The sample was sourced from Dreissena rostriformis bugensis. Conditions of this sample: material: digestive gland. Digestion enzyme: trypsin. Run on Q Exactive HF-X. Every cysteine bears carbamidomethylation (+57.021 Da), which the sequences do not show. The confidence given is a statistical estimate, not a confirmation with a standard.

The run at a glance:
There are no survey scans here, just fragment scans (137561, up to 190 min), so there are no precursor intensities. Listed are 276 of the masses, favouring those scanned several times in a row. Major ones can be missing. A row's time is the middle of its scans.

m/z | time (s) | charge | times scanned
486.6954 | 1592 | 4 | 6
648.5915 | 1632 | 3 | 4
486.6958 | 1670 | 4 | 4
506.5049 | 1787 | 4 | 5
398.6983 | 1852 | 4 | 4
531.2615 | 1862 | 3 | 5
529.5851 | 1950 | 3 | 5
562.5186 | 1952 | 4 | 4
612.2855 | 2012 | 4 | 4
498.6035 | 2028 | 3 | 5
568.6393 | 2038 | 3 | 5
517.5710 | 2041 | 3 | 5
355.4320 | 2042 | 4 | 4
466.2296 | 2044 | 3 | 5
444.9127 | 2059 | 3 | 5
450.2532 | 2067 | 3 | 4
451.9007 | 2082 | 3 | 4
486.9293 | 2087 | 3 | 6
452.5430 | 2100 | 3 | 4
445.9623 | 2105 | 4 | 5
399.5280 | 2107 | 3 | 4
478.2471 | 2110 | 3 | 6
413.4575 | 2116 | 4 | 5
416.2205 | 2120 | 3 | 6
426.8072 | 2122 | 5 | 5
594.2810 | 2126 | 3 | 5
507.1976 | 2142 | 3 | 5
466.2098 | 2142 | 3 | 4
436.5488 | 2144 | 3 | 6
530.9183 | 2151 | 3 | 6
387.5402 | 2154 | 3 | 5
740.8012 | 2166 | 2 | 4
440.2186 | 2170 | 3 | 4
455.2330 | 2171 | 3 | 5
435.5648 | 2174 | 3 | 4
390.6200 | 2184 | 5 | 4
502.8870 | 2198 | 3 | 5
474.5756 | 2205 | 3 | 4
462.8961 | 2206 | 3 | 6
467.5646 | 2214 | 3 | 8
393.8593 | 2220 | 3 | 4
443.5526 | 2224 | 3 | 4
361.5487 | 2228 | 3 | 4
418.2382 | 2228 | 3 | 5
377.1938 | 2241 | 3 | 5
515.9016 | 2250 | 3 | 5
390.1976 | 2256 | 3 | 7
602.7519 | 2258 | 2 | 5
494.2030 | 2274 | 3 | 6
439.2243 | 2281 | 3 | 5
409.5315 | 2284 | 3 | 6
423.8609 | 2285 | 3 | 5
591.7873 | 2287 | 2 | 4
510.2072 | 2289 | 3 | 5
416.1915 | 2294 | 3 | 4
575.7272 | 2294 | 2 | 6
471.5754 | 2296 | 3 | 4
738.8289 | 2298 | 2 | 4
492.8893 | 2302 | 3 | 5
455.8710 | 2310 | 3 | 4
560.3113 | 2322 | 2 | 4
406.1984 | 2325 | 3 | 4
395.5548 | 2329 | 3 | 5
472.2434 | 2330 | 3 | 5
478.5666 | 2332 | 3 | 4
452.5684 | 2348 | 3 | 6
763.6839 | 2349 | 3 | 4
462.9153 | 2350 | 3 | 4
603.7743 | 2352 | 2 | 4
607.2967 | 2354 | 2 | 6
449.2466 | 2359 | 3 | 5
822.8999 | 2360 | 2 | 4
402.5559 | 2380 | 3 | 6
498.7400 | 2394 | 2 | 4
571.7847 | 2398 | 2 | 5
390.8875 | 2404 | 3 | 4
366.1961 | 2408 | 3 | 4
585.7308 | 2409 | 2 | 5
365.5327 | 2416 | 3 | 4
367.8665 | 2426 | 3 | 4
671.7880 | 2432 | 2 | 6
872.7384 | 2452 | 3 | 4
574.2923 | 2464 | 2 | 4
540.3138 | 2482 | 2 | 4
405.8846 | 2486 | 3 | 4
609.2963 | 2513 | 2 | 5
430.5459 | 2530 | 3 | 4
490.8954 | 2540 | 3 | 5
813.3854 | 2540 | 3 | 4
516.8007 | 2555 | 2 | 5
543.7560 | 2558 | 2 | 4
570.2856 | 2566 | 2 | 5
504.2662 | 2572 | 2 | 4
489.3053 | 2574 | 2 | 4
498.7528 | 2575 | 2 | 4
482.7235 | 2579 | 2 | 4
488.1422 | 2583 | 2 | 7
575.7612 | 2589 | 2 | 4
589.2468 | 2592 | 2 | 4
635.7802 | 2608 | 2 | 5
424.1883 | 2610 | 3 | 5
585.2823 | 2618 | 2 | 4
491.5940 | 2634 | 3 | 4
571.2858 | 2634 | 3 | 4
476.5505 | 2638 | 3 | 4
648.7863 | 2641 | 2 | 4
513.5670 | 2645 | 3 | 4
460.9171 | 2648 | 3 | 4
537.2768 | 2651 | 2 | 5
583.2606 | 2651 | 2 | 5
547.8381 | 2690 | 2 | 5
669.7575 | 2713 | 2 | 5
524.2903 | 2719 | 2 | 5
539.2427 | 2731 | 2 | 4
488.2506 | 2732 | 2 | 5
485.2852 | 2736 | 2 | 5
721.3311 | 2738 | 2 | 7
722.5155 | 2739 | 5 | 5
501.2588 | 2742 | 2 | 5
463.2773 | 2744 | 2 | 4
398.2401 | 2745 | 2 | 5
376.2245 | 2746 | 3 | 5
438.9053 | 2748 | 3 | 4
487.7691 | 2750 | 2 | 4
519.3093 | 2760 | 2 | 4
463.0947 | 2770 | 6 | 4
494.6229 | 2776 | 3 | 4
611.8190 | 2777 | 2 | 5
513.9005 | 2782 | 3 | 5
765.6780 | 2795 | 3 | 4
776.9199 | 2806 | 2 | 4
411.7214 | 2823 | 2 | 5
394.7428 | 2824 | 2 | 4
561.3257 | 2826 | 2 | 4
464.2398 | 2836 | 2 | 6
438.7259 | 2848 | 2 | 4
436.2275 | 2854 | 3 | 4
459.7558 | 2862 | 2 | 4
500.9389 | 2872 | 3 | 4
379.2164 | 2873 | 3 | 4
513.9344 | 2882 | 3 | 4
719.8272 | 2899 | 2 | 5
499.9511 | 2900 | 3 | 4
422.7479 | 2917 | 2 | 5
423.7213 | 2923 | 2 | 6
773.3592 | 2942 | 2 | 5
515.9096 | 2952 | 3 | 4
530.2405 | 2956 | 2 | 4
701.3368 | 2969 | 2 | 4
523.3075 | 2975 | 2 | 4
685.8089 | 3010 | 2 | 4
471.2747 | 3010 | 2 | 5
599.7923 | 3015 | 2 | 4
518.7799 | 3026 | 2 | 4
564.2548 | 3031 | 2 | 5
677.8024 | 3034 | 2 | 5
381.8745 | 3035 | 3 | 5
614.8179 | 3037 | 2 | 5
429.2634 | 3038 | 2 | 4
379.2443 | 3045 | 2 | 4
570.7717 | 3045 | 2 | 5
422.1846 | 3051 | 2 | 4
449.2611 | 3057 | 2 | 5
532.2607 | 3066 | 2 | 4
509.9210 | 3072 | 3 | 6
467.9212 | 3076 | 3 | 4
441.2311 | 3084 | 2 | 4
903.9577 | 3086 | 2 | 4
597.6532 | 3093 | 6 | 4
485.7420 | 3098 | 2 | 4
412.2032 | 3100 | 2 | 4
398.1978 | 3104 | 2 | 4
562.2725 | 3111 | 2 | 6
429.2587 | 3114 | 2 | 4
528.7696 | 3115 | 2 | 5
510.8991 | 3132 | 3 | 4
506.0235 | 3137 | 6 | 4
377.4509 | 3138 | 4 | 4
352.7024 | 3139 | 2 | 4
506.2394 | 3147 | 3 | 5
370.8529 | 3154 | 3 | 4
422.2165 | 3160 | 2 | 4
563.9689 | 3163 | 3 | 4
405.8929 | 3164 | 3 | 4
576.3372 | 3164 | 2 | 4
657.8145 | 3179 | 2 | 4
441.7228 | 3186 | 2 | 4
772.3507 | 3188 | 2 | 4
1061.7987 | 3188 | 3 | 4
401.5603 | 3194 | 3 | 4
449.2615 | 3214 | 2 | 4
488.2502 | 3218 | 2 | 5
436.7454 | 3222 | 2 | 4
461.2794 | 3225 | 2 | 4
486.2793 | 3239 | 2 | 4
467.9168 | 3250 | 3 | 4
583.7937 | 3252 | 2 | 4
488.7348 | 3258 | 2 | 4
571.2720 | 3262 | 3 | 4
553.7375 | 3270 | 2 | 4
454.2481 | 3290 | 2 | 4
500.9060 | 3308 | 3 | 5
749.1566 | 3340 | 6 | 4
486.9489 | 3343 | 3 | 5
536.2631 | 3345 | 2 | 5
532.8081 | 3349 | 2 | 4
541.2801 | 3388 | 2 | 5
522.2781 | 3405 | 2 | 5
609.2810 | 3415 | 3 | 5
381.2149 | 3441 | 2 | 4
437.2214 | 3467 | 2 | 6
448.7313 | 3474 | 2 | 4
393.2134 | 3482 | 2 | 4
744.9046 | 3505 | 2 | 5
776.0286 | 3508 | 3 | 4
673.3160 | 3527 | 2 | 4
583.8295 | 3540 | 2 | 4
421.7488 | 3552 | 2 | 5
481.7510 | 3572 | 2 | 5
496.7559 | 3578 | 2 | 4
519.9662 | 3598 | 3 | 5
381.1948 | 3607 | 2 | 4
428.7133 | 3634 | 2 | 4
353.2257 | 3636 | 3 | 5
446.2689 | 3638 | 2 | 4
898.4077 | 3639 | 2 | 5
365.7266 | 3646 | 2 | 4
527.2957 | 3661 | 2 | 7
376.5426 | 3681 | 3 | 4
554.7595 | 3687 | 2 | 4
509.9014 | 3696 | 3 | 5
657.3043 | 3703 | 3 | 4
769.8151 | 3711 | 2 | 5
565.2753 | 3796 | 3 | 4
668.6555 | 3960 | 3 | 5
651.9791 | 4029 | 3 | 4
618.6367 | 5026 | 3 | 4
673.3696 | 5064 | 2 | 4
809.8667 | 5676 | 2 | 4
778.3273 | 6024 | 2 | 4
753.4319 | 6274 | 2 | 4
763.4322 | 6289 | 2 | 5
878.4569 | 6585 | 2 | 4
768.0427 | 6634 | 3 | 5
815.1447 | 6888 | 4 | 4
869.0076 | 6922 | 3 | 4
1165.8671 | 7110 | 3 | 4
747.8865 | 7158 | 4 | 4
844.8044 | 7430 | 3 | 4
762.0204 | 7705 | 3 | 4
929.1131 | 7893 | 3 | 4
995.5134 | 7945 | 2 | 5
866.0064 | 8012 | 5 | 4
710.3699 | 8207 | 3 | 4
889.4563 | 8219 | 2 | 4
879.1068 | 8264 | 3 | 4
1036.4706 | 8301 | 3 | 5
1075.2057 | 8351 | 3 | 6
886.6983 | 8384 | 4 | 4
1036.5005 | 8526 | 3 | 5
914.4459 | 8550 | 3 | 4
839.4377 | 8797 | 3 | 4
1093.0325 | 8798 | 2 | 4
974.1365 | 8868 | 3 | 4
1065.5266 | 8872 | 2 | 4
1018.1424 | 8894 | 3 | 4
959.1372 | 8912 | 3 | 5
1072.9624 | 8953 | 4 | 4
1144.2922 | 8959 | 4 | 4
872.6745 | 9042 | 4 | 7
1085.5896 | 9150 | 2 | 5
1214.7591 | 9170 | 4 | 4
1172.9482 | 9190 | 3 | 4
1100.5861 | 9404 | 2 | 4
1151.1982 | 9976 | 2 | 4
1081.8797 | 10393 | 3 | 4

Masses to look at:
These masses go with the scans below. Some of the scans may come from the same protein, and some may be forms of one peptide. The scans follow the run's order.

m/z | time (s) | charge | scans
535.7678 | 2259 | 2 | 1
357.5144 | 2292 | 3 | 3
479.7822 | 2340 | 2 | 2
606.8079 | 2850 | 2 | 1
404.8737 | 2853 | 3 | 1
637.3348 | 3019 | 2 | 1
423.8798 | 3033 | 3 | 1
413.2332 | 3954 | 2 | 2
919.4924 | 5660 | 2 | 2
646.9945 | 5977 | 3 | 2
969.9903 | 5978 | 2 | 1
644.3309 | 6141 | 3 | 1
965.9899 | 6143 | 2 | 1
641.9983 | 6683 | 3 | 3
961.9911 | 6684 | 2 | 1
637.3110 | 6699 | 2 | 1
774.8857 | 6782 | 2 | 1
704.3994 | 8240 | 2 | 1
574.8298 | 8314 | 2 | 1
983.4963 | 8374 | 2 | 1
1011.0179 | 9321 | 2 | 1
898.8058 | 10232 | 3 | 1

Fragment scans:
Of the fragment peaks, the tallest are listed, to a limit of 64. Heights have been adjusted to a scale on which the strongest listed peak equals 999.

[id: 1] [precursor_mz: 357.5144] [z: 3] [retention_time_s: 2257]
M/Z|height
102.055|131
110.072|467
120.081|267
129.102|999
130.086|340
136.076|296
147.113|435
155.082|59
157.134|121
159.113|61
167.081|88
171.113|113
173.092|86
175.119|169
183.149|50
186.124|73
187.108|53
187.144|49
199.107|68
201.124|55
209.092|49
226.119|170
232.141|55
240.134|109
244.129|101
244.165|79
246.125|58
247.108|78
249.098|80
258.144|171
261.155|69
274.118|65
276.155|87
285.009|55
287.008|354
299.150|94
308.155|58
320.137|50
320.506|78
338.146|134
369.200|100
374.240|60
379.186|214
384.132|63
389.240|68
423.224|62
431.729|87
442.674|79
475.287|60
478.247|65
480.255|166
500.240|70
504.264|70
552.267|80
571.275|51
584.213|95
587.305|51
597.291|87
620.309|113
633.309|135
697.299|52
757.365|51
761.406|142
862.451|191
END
Fragment annotation:
  102.055 Imm-E
  110.072 Imm-H
  129.102 y1-H2O
  130.086 y1-NH3
  147.113 y1
  157.134 a2
  226.119 b4(2+)
  244.129 y2-NH3
  261.155 y2
  320.137 int. AEH-H2O
  338.146 int. AEH
  374.240 y3
  379.186 y6(2+)
  384.132 int. HMD
  620.309 y5
  697.299 b6
  757.365 y6
Likeliest peptide: IAEHMDINK
How sure: firm
From: Omega-crystallin (DPMN_137936, A0A9D4G6D6, Dreissena polymorpha)

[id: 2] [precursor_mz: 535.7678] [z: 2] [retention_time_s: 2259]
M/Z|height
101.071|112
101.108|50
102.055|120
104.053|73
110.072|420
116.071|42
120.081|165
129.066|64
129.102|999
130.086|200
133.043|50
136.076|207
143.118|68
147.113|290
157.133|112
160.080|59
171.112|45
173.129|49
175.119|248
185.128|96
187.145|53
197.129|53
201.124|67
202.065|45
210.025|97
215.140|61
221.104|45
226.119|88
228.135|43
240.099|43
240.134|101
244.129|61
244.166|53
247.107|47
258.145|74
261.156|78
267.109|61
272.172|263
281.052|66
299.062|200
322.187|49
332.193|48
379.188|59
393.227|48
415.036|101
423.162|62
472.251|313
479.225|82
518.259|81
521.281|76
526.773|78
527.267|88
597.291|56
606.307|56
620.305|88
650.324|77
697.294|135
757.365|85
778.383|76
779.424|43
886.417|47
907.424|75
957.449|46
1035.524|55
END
The same neutral mass as scan 1, at another charge and at about the same time. The peaks in common include that scan's b4(2+), b6, y1, y2, y5, y6 and y6(2+).
Fragment annotation:
  101.108 Imm-K
  102.055 Imm-E
  104.053 Imm-M
  110.072 Imm-H
  129.102 y1-H2O
  130.086 y1-NH3
  147.113 y1
  157.133 a2
  185.128 b2
  226.119 b4(2+)
  244.129 y2-NH3
  261.156 y2
  379.188 y6(2+)
  479.225 y8(2+)
  620.305 y5
  697.294 b6
  757.365 y6
  886.417 y7
  957.449 y8
Likeliest peptide: IAEHMDINK
How sure: firm
From: Omega-crystallin (DPMN_137936, A0A9D4G6D6, Dreissena polymorpha)

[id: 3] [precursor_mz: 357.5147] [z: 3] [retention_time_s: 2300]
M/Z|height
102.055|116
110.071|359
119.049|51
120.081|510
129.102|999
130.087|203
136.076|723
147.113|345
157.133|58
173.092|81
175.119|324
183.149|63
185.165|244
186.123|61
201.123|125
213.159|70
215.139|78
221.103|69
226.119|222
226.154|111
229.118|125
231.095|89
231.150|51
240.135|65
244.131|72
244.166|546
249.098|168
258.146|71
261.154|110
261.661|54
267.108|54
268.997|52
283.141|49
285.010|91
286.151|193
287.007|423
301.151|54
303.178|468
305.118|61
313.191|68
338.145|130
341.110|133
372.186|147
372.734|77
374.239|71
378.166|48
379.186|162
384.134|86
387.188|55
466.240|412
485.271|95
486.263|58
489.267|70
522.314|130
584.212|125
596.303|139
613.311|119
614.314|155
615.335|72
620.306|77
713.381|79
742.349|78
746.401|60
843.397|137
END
The same precursor as scan 1. Recurring here: scan 1's b4(2+), y1, y2, y3, y5 and y6(2+).
Fragment annotation:
  102.055 Imm-E
  110.071 Imm-H
  129.102 y1-H2O
  130.087 y1-NH3
  147.113 y1
  157.133 a2
  226.119 b4(2+)
  244.131 y2-NH3
  261.154 y2
  374.239 y3
  379.186 y6(2+)
  489.267 y4
  620.306 y5
Likeliest peptide: IAEHMDINK
How sure: firm
From: Omega-crystallin (DPMN_137936, A0A9D4G6D6, Dreissena polymorpha)

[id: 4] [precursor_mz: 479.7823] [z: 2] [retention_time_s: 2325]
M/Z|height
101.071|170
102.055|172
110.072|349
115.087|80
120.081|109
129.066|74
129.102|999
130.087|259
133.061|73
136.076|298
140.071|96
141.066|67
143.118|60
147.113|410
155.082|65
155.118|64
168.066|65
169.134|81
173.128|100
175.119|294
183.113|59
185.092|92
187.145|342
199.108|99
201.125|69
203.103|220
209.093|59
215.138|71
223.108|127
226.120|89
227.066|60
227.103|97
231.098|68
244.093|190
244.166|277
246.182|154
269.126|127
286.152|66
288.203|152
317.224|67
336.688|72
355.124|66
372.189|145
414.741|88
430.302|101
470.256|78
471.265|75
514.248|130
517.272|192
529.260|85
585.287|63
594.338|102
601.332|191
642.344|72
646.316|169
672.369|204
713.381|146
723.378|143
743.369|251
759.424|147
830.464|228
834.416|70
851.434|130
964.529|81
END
Fragment annotation:
  129.102 y1-H2O
  130.087 y1-NH3
  147.113 y1
  183.113 b2-NH3
  199.108 b4-NH3(2+)
  246.182 y2
  430.302 y4
  471.265 prec-NH3(2+)
  529.260 b5
  642.344 b6
  713.381 b7
  759.424 y7
  830.464 y8
Likeliest peptide: KADVDLAVK
How sure: firm
From: Omega-crystallin (DPMN_137936, A0A9D4G6D6, Dreissena polymorpha)

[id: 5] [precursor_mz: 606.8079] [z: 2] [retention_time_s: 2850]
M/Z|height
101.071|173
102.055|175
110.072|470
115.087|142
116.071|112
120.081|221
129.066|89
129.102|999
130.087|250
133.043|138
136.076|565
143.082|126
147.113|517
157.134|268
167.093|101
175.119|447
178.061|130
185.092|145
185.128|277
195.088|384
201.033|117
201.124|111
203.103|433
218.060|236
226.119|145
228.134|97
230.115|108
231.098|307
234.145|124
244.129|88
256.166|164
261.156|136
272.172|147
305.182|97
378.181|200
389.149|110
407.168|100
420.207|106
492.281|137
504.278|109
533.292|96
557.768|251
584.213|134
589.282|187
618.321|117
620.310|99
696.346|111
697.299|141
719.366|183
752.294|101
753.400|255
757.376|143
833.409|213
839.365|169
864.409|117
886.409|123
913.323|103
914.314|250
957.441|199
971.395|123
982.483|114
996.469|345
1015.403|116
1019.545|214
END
Against scan 3, this peptide measures about 142.08 Da heavier. Shared peaks include scan 3's y1, y2 and y5.
Fragment annotation:
  102.055 Imm-E
  110.072 Imm-H
  115.087 a2
  129.102 y1-H2O
  130.087 y1-NH3
  143.082 b2
  147.113 y1
  244.129 y2-NH3
  256.166 b3
  261.156 y2
  620.310 y5
  757.376 y6
  839.365 b8
  886.409 y7
  957.441 y8
Likeliest peptide: AAIAEHMDINK
How sure: firm
From: Omega-crystallin (DPMN_137936, A0A9D4G6D6, Dreissena polymorpha)

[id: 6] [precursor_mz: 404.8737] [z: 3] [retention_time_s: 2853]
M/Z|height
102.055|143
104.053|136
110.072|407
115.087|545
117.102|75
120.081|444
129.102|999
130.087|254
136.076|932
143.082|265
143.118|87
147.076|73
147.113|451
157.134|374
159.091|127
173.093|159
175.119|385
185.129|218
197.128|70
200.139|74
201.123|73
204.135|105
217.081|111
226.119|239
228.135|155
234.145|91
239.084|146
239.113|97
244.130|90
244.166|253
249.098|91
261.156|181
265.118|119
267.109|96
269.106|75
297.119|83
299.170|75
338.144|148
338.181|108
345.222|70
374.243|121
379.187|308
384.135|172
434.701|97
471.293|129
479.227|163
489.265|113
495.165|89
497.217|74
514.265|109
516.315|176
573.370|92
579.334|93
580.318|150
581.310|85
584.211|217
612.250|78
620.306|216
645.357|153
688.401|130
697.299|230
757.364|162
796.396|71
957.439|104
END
The same neutral mass as scan 5, at another charge and at about the same time. The peaks in common include scan 5's b2, y1, y2, y5, y6 and y8.
Fragment annotation:
  102.055 Imm-E
  104.053 Imm-M
  110.072 Imm-H
  115.087 a2
  129.102 y1-H2O
  130.087 y1-NH3
  143.082 b2
  147.113 y1
  244.130 y2-NH3
  261.156 y2
  338.144 int. AEH
  374.243 y3
  379.187 y6(2+)
  384.135 int. HMD
  434.701 y7-H2O(2+)
  479.227 y8(2+)
  489.265 y4
  497.217 int. HMDI
  620.306 y5
  757.364 y6
  957.439 y8
Likeliest peptide: AAIAEHMDINK
How sure: firm
From: Omega-crystallin (DPMN_137936, A0A9D4G6D6, Dreissena polymorpha)

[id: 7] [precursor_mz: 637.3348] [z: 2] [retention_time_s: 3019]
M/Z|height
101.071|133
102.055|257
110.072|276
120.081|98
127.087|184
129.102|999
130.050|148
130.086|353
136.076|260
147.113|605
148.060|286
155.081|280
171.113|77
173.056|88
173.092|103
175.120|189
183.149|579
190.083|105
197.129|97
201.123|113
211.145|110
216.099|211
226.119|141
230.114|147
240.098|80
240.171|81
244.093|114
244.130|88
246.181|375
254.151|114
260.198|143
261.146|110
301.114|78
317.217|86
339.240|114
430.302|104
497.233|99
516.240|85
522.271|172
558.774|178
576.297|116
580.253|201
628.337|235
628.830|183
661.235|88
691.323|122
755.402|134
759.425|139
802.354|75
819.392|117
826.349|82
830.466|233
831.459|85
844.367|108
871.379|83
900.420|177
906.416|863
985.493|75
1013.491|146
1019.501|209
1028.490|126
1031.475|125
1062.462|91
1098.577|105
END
Against scan 4, the neutral mass is about 315.10 Da heavier. The peaks in common include scan 4's y1, y2, y4, y7 and y8. Moved by the same mass: that scan's b5 to 844.367 (b8 here), b7 to 1028.490 (b10 here).
Fragment annotation:
  102.055 a1
  129.102 y1-H2O
  130.086 y1-NH3
  147.113 y1
  173.092 a2
  246.181 y2
  317.217 y3
  430.302 y4
  497.233 b5-H2O
  759.425 y7
  826.349 b8-H2O
  830.466 y8
  844.367 b8
  1028.490 b10
Likeliest peptide: EADKADVDLAVK
How sure: firm
From: Omega-crystallin (DPMN_137936, A0A9D4G6D6, Dreissena polymorpha)

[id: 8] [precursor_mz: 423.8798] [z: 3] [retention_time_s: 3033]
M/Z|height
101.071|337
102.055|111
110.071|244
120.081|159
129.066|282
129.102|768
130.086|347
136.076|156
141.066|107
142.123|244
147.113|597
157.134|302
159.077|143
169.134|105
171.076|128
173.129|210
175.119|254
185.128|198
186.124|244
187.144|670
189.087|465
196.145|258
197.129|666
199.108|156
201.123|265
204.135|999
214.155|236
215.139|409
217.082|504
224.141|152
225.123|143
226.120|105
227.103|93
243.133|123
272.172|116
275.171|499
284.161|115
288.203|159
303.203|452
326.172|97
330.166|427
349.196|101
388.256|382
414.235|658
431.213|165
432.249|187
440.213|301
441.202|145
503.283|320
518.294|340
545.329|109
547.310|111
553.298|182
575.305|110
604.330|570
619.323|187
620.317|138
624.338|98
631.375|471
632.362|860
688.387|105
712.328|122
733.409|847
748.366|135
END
Fragment annotation:
  101.071 a2
  102.055 Imm-E
  110.071 Imm-H
  129.066 b2
  129.102 y1-H2O
  130.086 y1-NH3
  147.113 y1
  620.317 y5
Likeliest peptide: GAAIAEHMDINK
How sure: tentative
From: Omega-crystallin (DPMN_137936, A0A9D4G6D6, Dreissena polymorpha), if the peptide is right

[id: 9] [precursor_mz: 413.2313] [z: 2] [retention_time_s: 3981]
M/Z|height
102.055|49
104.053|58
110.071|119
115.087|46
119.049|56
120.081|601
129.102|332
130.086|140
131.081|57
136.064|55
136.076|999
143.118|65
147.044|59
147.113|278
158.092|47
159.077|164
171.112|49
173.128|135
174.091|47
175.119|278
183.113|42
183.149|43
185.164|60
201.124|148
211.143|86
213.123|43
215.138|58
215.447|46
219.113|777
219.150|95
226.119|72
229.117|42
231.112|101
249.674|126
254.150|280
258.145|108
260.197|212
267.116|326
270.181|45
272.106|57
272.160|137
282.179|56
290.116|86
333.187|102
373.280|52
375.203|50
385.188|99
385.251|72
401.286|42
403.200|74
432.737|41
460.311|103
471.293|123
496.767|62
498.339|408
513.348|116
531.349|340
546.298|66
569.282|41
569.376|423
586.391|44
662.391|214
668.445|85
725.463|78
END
Fragment annotation:
  104.053 Imm-M
  129.102 y1-H2O
  130.086 y1-NH3
  136.076 Imm-Y
  147.113 y1
  254.150 int. ASL-H2O
  260.197 y2
  267.116 a2
  272.106 int. MAS-H2O
  272.160 int. ASL
  290.116 int. MAS
  373.280 y3
  403.200 int. MASL
  460.311 y4
  531.349 y5
  662.391 y6
Likeliest peptide: YMASLIK
How sure: firm
From: Omega-crystallin (DPMN_137936, A0A9D4G6D6, Dreissena polymorpha)

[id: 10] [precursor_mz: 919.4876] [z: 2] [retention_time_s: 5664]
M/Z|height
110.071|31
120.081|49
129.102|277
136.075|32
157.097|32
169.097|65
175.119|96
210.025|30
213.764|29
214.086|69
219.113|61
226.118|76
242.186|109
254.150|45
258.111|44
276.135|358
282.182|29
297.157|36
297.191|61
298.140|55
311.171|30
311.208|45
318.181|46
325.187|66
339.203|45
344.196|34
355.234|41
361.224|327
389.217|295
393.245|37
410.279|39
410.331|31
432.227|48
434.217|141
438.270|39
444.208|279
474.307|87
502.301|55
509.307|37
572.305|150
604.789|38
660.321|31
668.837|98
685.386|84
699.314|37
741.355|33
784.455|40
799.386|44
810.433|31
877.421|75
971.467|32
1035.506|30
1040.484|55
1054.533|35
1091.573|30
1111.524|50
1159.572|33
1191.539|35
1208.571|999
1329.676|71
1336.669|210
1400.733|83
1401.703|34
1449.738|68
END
Fragment annotation:
  129.102 a2
  157.097 b2
  226.118 int. GPA
  254.150 b3
  258.111 y2-H2O
  282.182 int. PAL
  297.191 a4
  298.140 int. PAE
  325.187 b4
  339.203 int. GPAL
  410.279 a5
  438.270 b5
  444.208 y4
  509.307 b6
  572.305 y5
  685.386 y6
  784.455 y7
  1054.533 b11
  1329.676 y12
Likeliest peptide: VGPALACGNTLVLKPAEQ
How sure: good
From: Omega-crystallin (DPMN_137936, A0A9D4G6D6, Dreissena polymorpha)

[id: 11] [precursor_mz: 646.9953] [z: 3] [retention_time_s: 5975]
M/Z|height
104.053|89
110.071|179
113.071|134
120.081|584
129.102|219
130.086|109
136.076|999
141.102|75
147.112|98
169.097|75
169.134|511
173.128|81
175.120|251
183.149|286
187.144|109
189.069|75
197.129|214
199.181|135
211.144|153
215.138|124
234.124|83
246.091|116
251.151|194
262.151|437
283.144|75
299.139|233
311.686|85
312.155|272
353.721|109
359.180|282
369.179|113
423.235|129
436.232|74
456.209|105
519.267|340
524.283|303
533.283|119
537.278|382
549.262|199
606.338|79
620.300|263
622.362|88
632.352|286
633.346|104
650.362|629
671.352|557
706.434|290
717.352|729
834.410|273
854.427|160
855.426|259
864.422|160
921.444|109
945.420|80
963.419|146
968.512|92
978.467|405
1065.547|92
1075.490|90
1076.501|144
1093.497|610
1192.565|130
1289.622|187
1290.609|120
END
Fragment annotation: nothing assigned
Likeliest peptide: unidentified

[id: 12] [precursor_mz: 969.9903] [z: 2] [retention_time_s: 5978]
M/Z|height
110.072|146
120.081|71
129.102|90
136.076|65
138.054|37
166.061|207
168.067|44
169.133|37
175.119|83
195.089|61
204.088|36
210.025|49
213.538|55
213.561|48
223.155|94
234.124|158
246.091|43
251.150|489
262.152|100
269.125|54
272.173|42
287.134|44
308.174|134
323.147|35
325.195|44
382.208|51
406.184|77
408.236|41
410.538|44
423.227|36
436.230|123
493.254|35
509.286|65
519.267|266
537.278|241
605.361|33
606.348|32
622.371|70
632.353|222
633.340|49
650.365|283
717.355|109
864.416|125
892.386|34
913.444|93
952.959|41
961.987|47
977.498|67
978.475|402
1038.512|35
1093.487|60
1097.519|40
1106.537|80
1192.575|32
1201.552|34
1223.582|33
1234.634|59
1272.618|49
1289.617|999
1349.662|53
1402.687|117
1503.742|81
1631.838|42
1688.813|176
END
Fragment annotation: nothing assigned
Likeliest peptide: not identified

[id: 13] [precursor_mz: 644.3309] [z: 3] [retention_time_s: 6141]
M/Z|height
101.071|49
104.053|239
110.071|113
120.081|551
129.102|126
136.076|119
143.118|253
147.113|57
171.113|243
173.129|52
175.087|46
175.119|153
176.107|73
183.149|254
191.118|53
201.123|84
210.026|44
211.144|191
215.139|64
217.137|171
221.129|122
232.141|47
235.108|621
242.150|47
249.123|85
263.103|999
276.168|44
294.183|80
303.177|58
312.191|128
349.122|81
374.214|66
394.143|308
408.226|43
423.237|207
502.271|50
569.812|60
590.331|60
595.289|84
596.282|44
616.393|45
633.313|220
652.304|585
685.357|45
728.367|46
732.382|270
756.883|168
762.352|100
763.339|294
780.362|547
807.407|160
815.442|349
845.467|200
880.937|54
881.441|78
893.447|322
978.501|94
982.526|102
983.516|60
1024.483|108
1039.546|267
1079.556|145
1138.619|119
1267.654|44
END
Fragment annotation:
  101.071 Imm-Q
  104.053 Imm-M
  110.071 Imm-H
  120.081 Imm-F
  143.118 a2
  171.113 b2
  175.119 y1
  232.141 y2
  303.177 y3
  374.214 y4
  423.237 y8(2+)
  502.271 y5
  569.812 y11(2+)
  633.313 y6
  728.367 y14(2+)
  732.382 y7
  756.883 y15(2+)
  807.407 y16(2+)
  845.467 y8
  880.937 y17(2+)
  881.441 y17(2+) M+1
  982.526 y9
  1039.546 y10
  1138.619 y11
  1267.654 y12
Likeliest peptide: VAFTGSTEVGHLVMQAAGR
How sure: firm
From: Omega-crystallin (DPMN_137936, A0A9D4G6D6, Dreissena polymorpha)
Further peaks fit a co-eluting peptide: DFMIQGGDFTR [z=2] - b2 263.103, y2 276.168, b3 394.143, y6 652.304, y7 780.362, y8 893.447, y9 1024.483

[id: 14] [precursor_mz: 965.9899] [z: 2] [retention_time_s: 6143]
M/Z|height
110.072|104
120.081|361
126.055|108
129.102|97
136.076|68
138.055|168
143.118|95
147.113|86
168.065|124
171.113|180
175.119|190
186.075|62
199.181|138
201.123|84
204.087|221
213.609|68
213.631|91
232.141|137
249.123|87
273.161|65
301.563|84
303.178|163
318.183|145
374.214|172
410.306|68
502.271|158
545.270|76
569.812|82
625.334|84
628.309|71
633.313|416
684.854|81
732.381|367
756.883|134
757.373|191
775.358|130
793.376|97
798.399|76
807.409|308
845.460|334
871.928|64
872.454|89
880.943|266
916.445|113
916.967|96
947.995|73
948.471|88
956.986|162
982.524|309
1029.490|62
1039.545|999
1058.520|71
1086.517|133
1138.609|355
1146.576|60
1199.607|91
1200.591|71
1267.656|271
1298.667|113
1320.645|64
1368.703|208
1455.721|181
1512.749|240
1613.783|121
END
The same neutral mass as scan 13, in a different charge state and at about the same time. The peaks in common include scan 13's y9, y10, y11, y11(2+), y12, y15(2+), y16(2+) and y17(2+).
Fragment annotation:
  110.072 Imm-H
  120.081 Imm-F
  143.118 a2
  171.113 b2
  175.119 y1
  232.141 y2
  249.123 int. FT
  303.178 y3
  318.183 b3
  374.214 y4
  502.271 y5
  545.270 b6-H2O
  569.812 y11(2+)
  625.334 y12-H2O(2+)
  633.313 y6
  684.854 y13(2+)
  732.381 y7
  756.883 y15(2+)
  775.358 b8-H2O
  793.376 b8
  798.399 y16-H2O(2+)
  807.409 y16(2+)
  845.460 y8
  871.928 y17-H2O(2+)
  880.943 y17(2+)
  916.445 y18(2+)
  956.986 prec-H2O(2+)
  982.524 y9
  1039.545 y10
  1058.520 a11
  1086.517 b11
  1138.609 y11
  1199.607 b12
  1267.656 y12
  1298.667 b13
  1368.703 y13
  1455.721 y14
  1512.749 y15
  1613.783 y16
Likeliest peptide: VAFTGSTEVGHLVMQAAGR
How sure: firm
From: Omega-crystallin (DPMN_137936, A0A9D4G6D6, Dreissena polymorpha)

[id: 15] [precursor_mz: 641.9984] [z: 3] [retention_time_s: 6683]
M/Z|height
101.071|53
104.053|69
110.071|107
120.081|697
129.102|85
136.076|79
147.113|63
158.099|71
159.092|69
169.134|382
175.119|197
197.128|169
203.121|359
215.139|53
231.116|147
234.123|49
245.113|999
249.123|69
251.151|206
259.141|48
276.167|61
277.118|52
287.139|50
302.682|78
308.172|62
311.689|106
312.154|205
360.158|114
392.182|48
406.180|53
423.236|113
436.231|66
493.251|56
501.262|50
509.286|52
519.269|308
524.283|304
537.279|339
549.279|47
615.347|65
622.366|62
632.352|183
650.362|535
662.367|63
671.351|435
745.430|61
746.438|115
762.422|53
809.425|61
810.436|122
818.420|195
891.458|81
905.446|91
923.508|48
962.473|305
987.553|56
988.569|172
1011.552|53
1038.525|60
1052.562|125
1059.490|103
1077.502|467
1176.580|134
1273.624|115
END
Fragment annotation:
  101.071 Imm-Q
  110.071 Imm-H
  120.081 Imm-F
  169.134 int. PV-CO
  175.119 y1
  197.128 int. PV
  215.139 int. TI
  249.123 int. FT
  251.151 b2
  259.141 y2-NH3
  276.167 y2
  308.172 b3
  312.154 int. PVD
  423.236 y3
  436.231 b4
  509.286 a5
  519.269 b5-H2O
  524.283 y4
  537.279 b5
  622.366 a6
  632.352 b6-H2O
  650.362 b6
  671.351 y5
  818.420 y6
  905.446 y7
  962.473 y8
  1059.490 y9-H2O
  1077.502 y9
  1176.580 y10
  1273.624 y11
Likeliest peptide: IHGQTIPVDGSFFTFTR isolated at M+1
How sure: firm
From: Omega-crystallin (DPMN_137936, A0A9D4G6D6, Dreissena polymorpha)

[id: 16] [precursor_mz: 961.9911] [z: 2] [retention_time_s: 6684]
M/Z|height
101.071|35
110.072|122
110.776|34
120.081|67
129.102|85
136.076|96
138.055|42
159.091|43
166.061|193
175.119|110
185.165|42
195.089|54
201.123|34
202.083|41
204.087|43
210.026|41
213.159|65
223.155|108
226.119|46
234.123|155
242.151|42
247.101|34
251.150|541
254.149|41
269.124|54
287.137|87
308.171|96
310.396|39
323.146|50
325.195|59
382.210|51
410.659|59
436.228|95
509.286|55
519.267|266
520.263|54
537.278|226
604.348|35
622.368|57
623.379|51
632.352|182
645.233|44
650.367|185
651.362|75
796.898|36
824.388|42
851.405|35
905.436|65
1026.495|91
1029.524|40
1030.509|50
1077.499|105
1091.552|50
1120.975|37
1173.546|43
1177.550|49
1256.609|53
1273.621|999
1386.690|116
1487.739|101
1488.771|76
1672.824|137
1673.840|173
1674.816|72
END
Fragment annotation:
  101.071 Imm-Q
  110.072 Imm-H
  120.081 Imm-F
  175.119 y1
  195.089 int. HG
  223.155 a2
  251.150 b2
  269.124 int. GQT-H2O
  287.137 int. GQT
  308.171 b3
  323.146 int. HGQ
  436.228 b4
  509.286 a5
  519.267 b5-H2O
  537.278 b5
  622.368 a6
  632.352 b6-H2O
  650.367 b6
  905.436 y7
  1077.499 y9
  1256.609 y11-NH3
  1273.621 y11
  1386.690 y12
  1487.739 y13
  1672.824 y15
  1673.840 y15 M+1
Likeliest peptide: IHGQTIPVDGSFFTFTR
How sure: firm
From: Omega-crystallin (DPMN_137936, A0A9D4G6D6, Dreissena polymorpha)

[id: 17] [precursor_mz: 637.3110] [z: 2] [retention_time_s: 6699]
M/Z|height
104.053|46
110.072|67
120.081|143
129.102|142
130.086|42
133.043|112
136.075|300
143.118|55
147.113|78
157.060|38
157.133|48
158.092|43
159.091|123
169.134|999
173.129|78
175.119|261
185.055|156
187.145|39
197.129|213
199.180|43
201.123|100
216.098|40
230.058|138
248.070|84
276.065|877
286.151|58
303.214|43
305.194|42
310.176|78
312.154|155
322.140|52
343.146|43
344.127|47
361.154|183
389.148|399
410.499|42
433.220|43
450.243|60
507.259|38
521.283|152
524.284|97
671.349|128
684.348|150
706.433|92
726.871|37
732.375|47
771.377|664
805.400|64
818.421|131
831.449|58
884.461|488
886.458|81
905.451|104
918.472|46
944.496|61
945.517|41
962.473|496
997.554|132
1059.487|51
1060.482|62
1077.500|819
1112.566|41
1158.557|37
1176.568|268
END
Against scan 16, the neutral mass is about 649.36 Da lighter. Recurring here: scan 16's y1, y7 and y9.
Fragment annotation:
  120.081 Imm-F
  158.092 y1-NH3
  169.134 a2
  175.119 y1
  197.129 b2
  312.154 b3
  507.259 y4-NH3
  524.284 y4
  671.349 y5
  818.421 y6
  905.451 y7
  962.473 y8
  1059.487 y9-H2O
  1060.482 y9-NH3
  1077.500 y9
  1158.557 y10-H2O
  1176.568 y10
Likeliest peptide: PVDGSFFTFTR
How sure: firm
From: Omega-crystallin (DPMN_137936, A0A9D4G6D6, Dreissena polymorpha)

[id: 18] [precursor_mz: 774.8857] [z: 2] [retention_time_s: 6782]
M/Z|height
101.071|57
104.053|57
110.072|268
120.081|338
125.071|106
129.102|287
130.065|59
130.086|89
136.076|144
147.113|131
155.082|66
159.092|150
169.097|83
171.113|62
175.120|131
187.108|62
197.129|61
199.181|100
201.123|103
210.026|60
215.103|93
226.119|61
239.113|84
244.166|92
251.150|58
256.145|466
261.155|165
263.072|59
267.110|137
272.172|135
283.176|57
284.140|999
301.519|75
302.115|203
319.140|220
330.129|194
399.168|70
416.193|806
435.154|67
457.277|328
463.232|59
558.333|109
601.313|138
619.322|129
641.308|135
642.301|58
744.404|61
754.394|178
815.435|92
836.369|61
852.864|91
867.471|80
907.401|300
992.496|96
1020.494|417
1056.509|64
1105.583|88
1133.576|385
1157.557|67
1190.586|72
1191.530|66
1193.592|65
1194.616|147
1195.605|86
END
Fragment annotation:
  110.072 Imm-H
  159.092 Imm-W
  239.113 a2
  267.110 b2
  302.115 y2-NH3
  319.140 y2
  399.168 y3-NH3
  416.193 y3
  463.232 b4
  601.313 b6-H2O
  619.322 b6
  836.369 b8
  907.401 b9
  992.496 a10
  1020.494 b10
  1105.583 a11
  1133.576 b11
Likeliest peptide: HEPVGVCGAIIPWN
How sure: firm
From: Omega-crystallin (DPMN_137936, A0A9D4G6D6, Dreissena polymorpha)

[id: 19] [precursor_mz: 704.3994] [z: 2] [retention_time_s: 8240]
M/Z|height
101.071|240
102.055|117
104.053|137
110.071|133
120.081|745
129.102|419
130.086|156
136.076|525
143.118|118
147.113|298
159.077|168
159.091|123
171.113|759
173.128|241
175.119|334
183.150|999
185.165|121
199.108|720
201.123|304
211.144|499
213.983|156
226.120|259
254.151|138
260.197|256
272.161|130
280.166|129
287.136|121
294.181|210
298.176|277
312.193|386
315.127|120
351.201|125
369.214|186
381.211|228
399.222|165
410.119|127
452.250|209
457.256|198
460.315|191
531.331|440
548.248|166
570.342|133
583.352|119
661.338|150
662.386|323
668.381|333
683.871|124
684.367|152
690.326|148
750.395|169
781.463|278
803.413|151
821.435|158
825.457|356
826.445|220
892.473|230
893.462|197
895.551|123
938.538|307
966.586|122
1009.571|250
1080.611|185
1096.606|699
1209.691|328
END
Relative to scan 9, this peptide measures about 582.34 Da heavier. The peaks in common include that scan's y1, y2, y4 and y6.
Fragment annotation:
  104.053 Imm-M
  129.102 y1-H2O
  130.086 y1-NH3
  136.076 Imm-Y
  147.113 y1
  171.113 a2
  199.108 b2
  254.151 int. LSA-H2O
  260.197 y2
  272.161 int. LSA
  280.166 int. PLS-H2O
  294.181 b3-H2O
  298.176 int. PLS
  312.193 b3
  369.214 int. PLSA
  381.211 b4-H2O
  399.222 b4
  452.250 b5-H2O
  460.315 y4
  583.352 b6
  662.386 y6
  825.457 y7
  938.538 y8
  1009.571 y9
  1096.606 y10
  1209.691 y11
Likeliest peptide: TPLSALYMASLIK
How sure: firm
From: Omega-crystallin (DPMN_137936, A0A9D4G6D6, Dreissena polymorpha)

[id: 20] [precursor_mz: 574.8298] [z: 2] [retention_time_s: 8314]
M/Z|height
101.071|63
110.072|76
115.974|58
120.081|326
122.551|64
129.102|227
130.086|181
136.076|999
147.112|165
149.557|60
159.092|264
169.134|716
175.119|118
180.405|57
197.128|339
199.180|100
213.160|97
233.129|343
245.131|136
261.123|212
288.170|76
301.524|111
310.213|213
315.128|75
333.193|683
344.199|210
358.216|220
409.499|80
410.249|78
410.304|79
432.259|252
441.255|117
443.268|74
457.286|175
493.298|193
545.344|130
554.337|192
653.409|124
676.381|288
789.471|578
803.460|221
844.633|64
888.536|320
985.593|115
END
Fragment annotation:
  129.102 y1-H2O
  130.086 y1-NH3
  136.076 Imm-Y
  147.112 y1
  159.092 Imm-W
  169.134 int. PV-CO
  197.128 int. PV
  213.160 int. VL
  233.129 a2
  245.131 int. LM
  261.123 b2
  310.213 int. PVL
  333.193 y2
  344.199 int. VLM
  358.216 int. LML
  432.259 y3
  441.255 int. PVLM
  457.286 int. VLML
  493.298 y8(2+)
  545.344 y4
  554.337 int. PVLML
  676.381 y5
  789.471 y6
  888.536 y7
  985.593 y8
Likeliest peptide: YPVLMLVWK
How sure: firm
From: Omega-crystallin (DPMN_137936, A0A9D4G6D6, Dreissena polymorpha)

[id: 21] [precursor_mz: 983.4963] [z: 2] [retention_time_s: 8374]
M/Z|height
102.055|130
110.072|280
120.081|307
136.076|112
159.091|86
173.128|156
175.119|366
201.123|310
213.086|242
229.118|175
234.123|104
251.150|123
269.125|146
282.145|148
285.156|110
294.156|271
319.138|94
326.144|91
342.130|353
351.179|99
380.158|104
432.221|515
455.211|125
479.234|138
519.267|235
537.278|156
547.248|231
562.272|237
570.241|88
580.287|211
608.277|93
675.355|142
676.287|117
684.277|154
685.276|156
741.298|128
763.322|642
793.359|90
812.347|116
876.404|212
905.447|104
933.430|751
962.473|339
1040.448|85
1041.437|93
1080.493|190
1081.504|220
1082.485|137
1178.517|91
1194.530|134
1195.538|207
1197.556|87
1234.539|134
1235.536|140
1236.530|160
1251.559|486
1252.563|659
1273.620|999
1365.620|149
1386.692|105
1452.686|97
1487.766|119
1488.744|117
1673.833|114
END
Relative to scan 16, this peptide measures about 43.01 Da heavier. Shared peaks include that scan's y1, y7, y11, y12 and y13. Shifted by that mass: that scan's b2 to 294.156, b3 to 351.179, b4 to 479.234, b5 to 580.287.
Fragment annotation:
  110.072 Imm-H
  120.081 Imm-F
  175.119 y1
  294.156 b2
  351.179 b3
  479.234 b4
  562.272 b5-H2O
  580.287 b5
  675.355 b6-H2O
  905.447 y7
  962.473 y8
  1273.620 y11
  1386.692 y12
  1487.766 y13
Likeliest peptide: (+43.01)-IHGQTIPVDGSFFTFTR
How sure: fair
From: Omega-crystallin (DPMN_137936, A0A9D4G6D6, Dreissena polymorpha), if the peptide is right

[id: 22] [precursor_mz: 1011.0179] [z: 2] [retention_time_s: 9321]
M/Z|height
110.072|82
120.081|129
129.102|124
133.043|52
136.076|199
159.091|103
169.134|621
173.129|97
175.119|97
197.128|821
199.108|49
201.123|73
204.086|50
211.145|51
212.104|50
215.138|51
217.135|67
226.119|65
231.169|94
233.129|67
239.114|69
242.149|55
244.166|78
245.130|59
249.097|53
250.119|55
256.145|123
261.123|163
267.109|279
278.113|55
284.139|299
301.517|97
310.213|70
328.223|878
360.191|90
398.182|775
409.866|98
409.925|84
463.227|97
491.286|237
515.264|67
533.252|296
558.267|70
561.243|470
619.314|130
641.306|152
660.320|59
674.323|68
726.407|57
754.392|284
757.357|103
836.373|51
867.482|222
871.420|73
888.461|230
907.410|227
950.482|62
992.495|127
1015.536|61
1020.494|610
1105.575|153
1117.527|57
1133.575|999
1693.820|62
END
Relative to scan 18, the neutral mass is about 472.26 Da heavier. Shared peaks include scan 18's b2, b4, b6, b8, b9, b10 and b11. Shifted by that mass: that scan's y3 to 888.461 (y7 here).
Fragment annotation:
  110.072 Imm-H
  133.043 Imm-C(cam)
  136.076 Imm-Y
  159.091 Imm-W
  169.134 int. PV-CO
  197.128 int. PV
  211.145 int. IP
  231.169 y2
  233.129 int. YP-CO
  239.114 a2
  242.149 int. GAI
  249.097 b2-H2O
  250.119 int. NY-CO
  256.145 int. PW-CO
  261.123 int. YP
  267.109 b2
  278.113 int. NY
  284.139 int. PW
  310.213 y3-H2O
  328.223 y3
  360.191 int. YPV
  398.182 int. PWN
  463.227 b4
  491.286 y4
  561.243 int. PWNY
  619.314 b6
  836.373 b8
  888.461 y7
  907.410 b9
  992.495 a10
  1020.494 b10
  1105.575 a11
  1133.575 b11
  1693.820 b15
Likeliest peptide: HEPVGVCGAIIPWNYPVL
How sure: firm
From: Omega-crystallin (DPMN_137936, A0A9D4G6D6, Dreissena polymorpha)

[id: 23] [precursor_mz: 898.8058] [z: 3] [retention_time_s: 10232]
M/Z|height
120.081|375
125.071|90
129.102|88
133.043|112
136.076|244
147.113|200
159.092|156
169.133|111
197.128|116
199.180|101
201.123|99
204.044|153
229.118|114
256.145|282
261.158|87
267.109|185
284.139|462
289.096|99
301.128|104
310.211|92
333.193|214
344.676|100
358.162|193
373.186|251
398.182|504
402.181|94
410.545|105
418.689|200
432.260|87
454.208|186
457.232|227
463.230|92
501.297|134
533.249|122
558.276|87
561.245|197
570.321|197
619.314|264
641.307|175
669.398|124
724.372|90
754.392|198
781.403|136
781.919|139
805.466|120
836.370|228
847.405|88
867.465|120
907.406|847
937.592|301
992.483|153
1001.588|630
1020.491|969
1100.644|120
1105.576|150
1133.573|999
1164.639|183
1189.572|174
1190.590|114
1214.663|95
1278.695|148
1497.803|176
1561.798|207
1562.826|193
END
Against scan 22, the neutral mass is about 673.37 Da heavier. Recurring here: scan 22's b2, b4, b6, b8, b9, b10 and b11. Shifted by that mass: that scan's y3 to 1001.588 (y8 here), y4 to 1164.639 (y9 here).
Fragment annotation:
  129.102 y1-H2O
  133.043 Imm-C(cam)
  136.076 Imm-Y
  147.113 y1
  159.092 Imm-W
  169.133 int. PV-CO
  197.128 int. PV
  256.145 int. PW-CO
  267.109 b2
  284.139 int. PW
  289.096 int. CGA
  301.128 int. WN
  310.211 int. PVL
  333.193 y2
  398.182 int. PWN
  402.181 int. CGAI
  418.689 b8(2+)
  432.260 y3
  454.208 b9(2+)
  463.230 b4
  501.297 y8(2+)
  558.276 b11-H2O(2+)
  561.245 int. PWNY
  619.314 b6
  669.398 int. PVLM(+15.99)LV
  724.372 y11-NH3(2+)
  781.403 y12(2+)
  805.466 y6
  836.370 b8
  847.405 b15(2+)
  907.406 b9
  937.592 y8-CH4SO
  1001.588 y8
  1020.491 b10
  1100.644 y9-CH4SO
  1105.576 a11
  1133.573 b11
  1164.639 y9
  1214.663 y21(2+)
  1278.695 y10
  1561.798 y12
Likeliest peptide: HEPVGVCGAIIPWNYPVLM(+15.99)LVWK
How sure: firm
From: Omega-crystallin (DPMN_137936, A0A9D4G6D6, Dreissena polymorpha)

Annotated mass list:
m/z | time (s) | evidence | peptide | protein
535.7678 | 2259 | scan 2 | IAEHMDINK | Omega-crystallin (A0A9D4G6D6)
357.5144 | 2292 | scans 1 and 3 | IAEHMDINK | Omega-crystallin (A0A9D4G6D6)
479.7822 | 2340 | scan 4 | KADVDLAVK | Omega-crystallin (A0A9D4G6D6)
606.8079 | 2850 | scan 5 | AAIAEHMDINK | Omega-crystallin (A0A9D4G6D6)
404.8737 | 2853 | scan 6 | AAIAEHMDINK | Omega-crystallin (A0A9D4G6D6)
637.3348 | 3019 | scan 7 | EADKADVDLAVK | Omega-crystallin (A0A9D4G6D6)
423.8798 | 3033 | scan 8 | GAAIAEHMDINK (only a guess) | Omega-crystallin (A0A9D4G6D6), if the peptide is right
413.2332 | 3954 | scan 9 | YMASLIK | Omega-crystallin (A0A9D4G6D6)
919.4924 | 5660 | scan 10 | VGPALACGNTLVLKPAEQ | Omega-crystallin (A0A9D4G6D6)
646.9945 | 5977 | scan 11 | not assigned | -
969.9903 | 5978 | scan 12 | not assigned | -
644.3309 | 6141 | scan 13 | VAFTGSTEVGHLVMQAAGR | Omega-crystallin (A0A9D4G6D6)
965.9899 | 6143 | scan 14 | VAFTGSTEVGHLVMQAAGR | Omega-crystallin (A0A9D4G6D6)
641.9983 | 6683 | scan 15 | IHGQTIPVDGSFFTFTR isolated at M+1 | Omega-crystallin (A0A9D4G6D6)
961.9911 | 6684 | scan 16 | IHGQTIPVDGSFFTFTR | Omega-crystallin (A0A9D4G6D6)
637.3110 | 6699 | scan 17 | PVDGSFFTFTR | Omega-crystallin (A0A9D4G6D6)
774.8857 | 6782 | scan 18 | HEPVGVCGAIIPWN | Omega-crystallin (A0A9D4G6D6)
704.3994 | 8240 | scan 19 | TPLSALYMASLIK | Omega-crystallin (A0A9D4G6D6)
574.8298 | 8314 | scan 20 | YPVLMLVWK | Omega-crystallin (A0A9D4G6D6)
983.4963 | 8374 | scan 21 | (+43.01)-IHGQTIPVDGSFFTFTR (uncertain) | Omega-crystallin (A0A9D4G6D6), if the peptide is right
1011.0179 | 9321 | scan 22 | HEPVGVCGAIIPWNYPVL | Omega-crystallin (A0A9D4G6D6)
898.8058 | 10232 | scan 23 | HEPVGVCGAIIPWNYPVLM(+15.99)LVWK | Omega-crystallin (A0A9D4G6D6)

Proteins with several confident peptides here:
- Scans 1, 2, 3, 4, 5, 6, 7, 9, 10, 13, 14, 15, 16, 17, 18, 19, 20, 22 and 23: 14 peptides of Omega-crystallin (DPMN_137936, A0A9D4G6D6, Dreissena polymorpha). These scans cover residues 46-57, 131-201 and 222-251 of its 492 residues. Scans 8 and 21 may belong here too.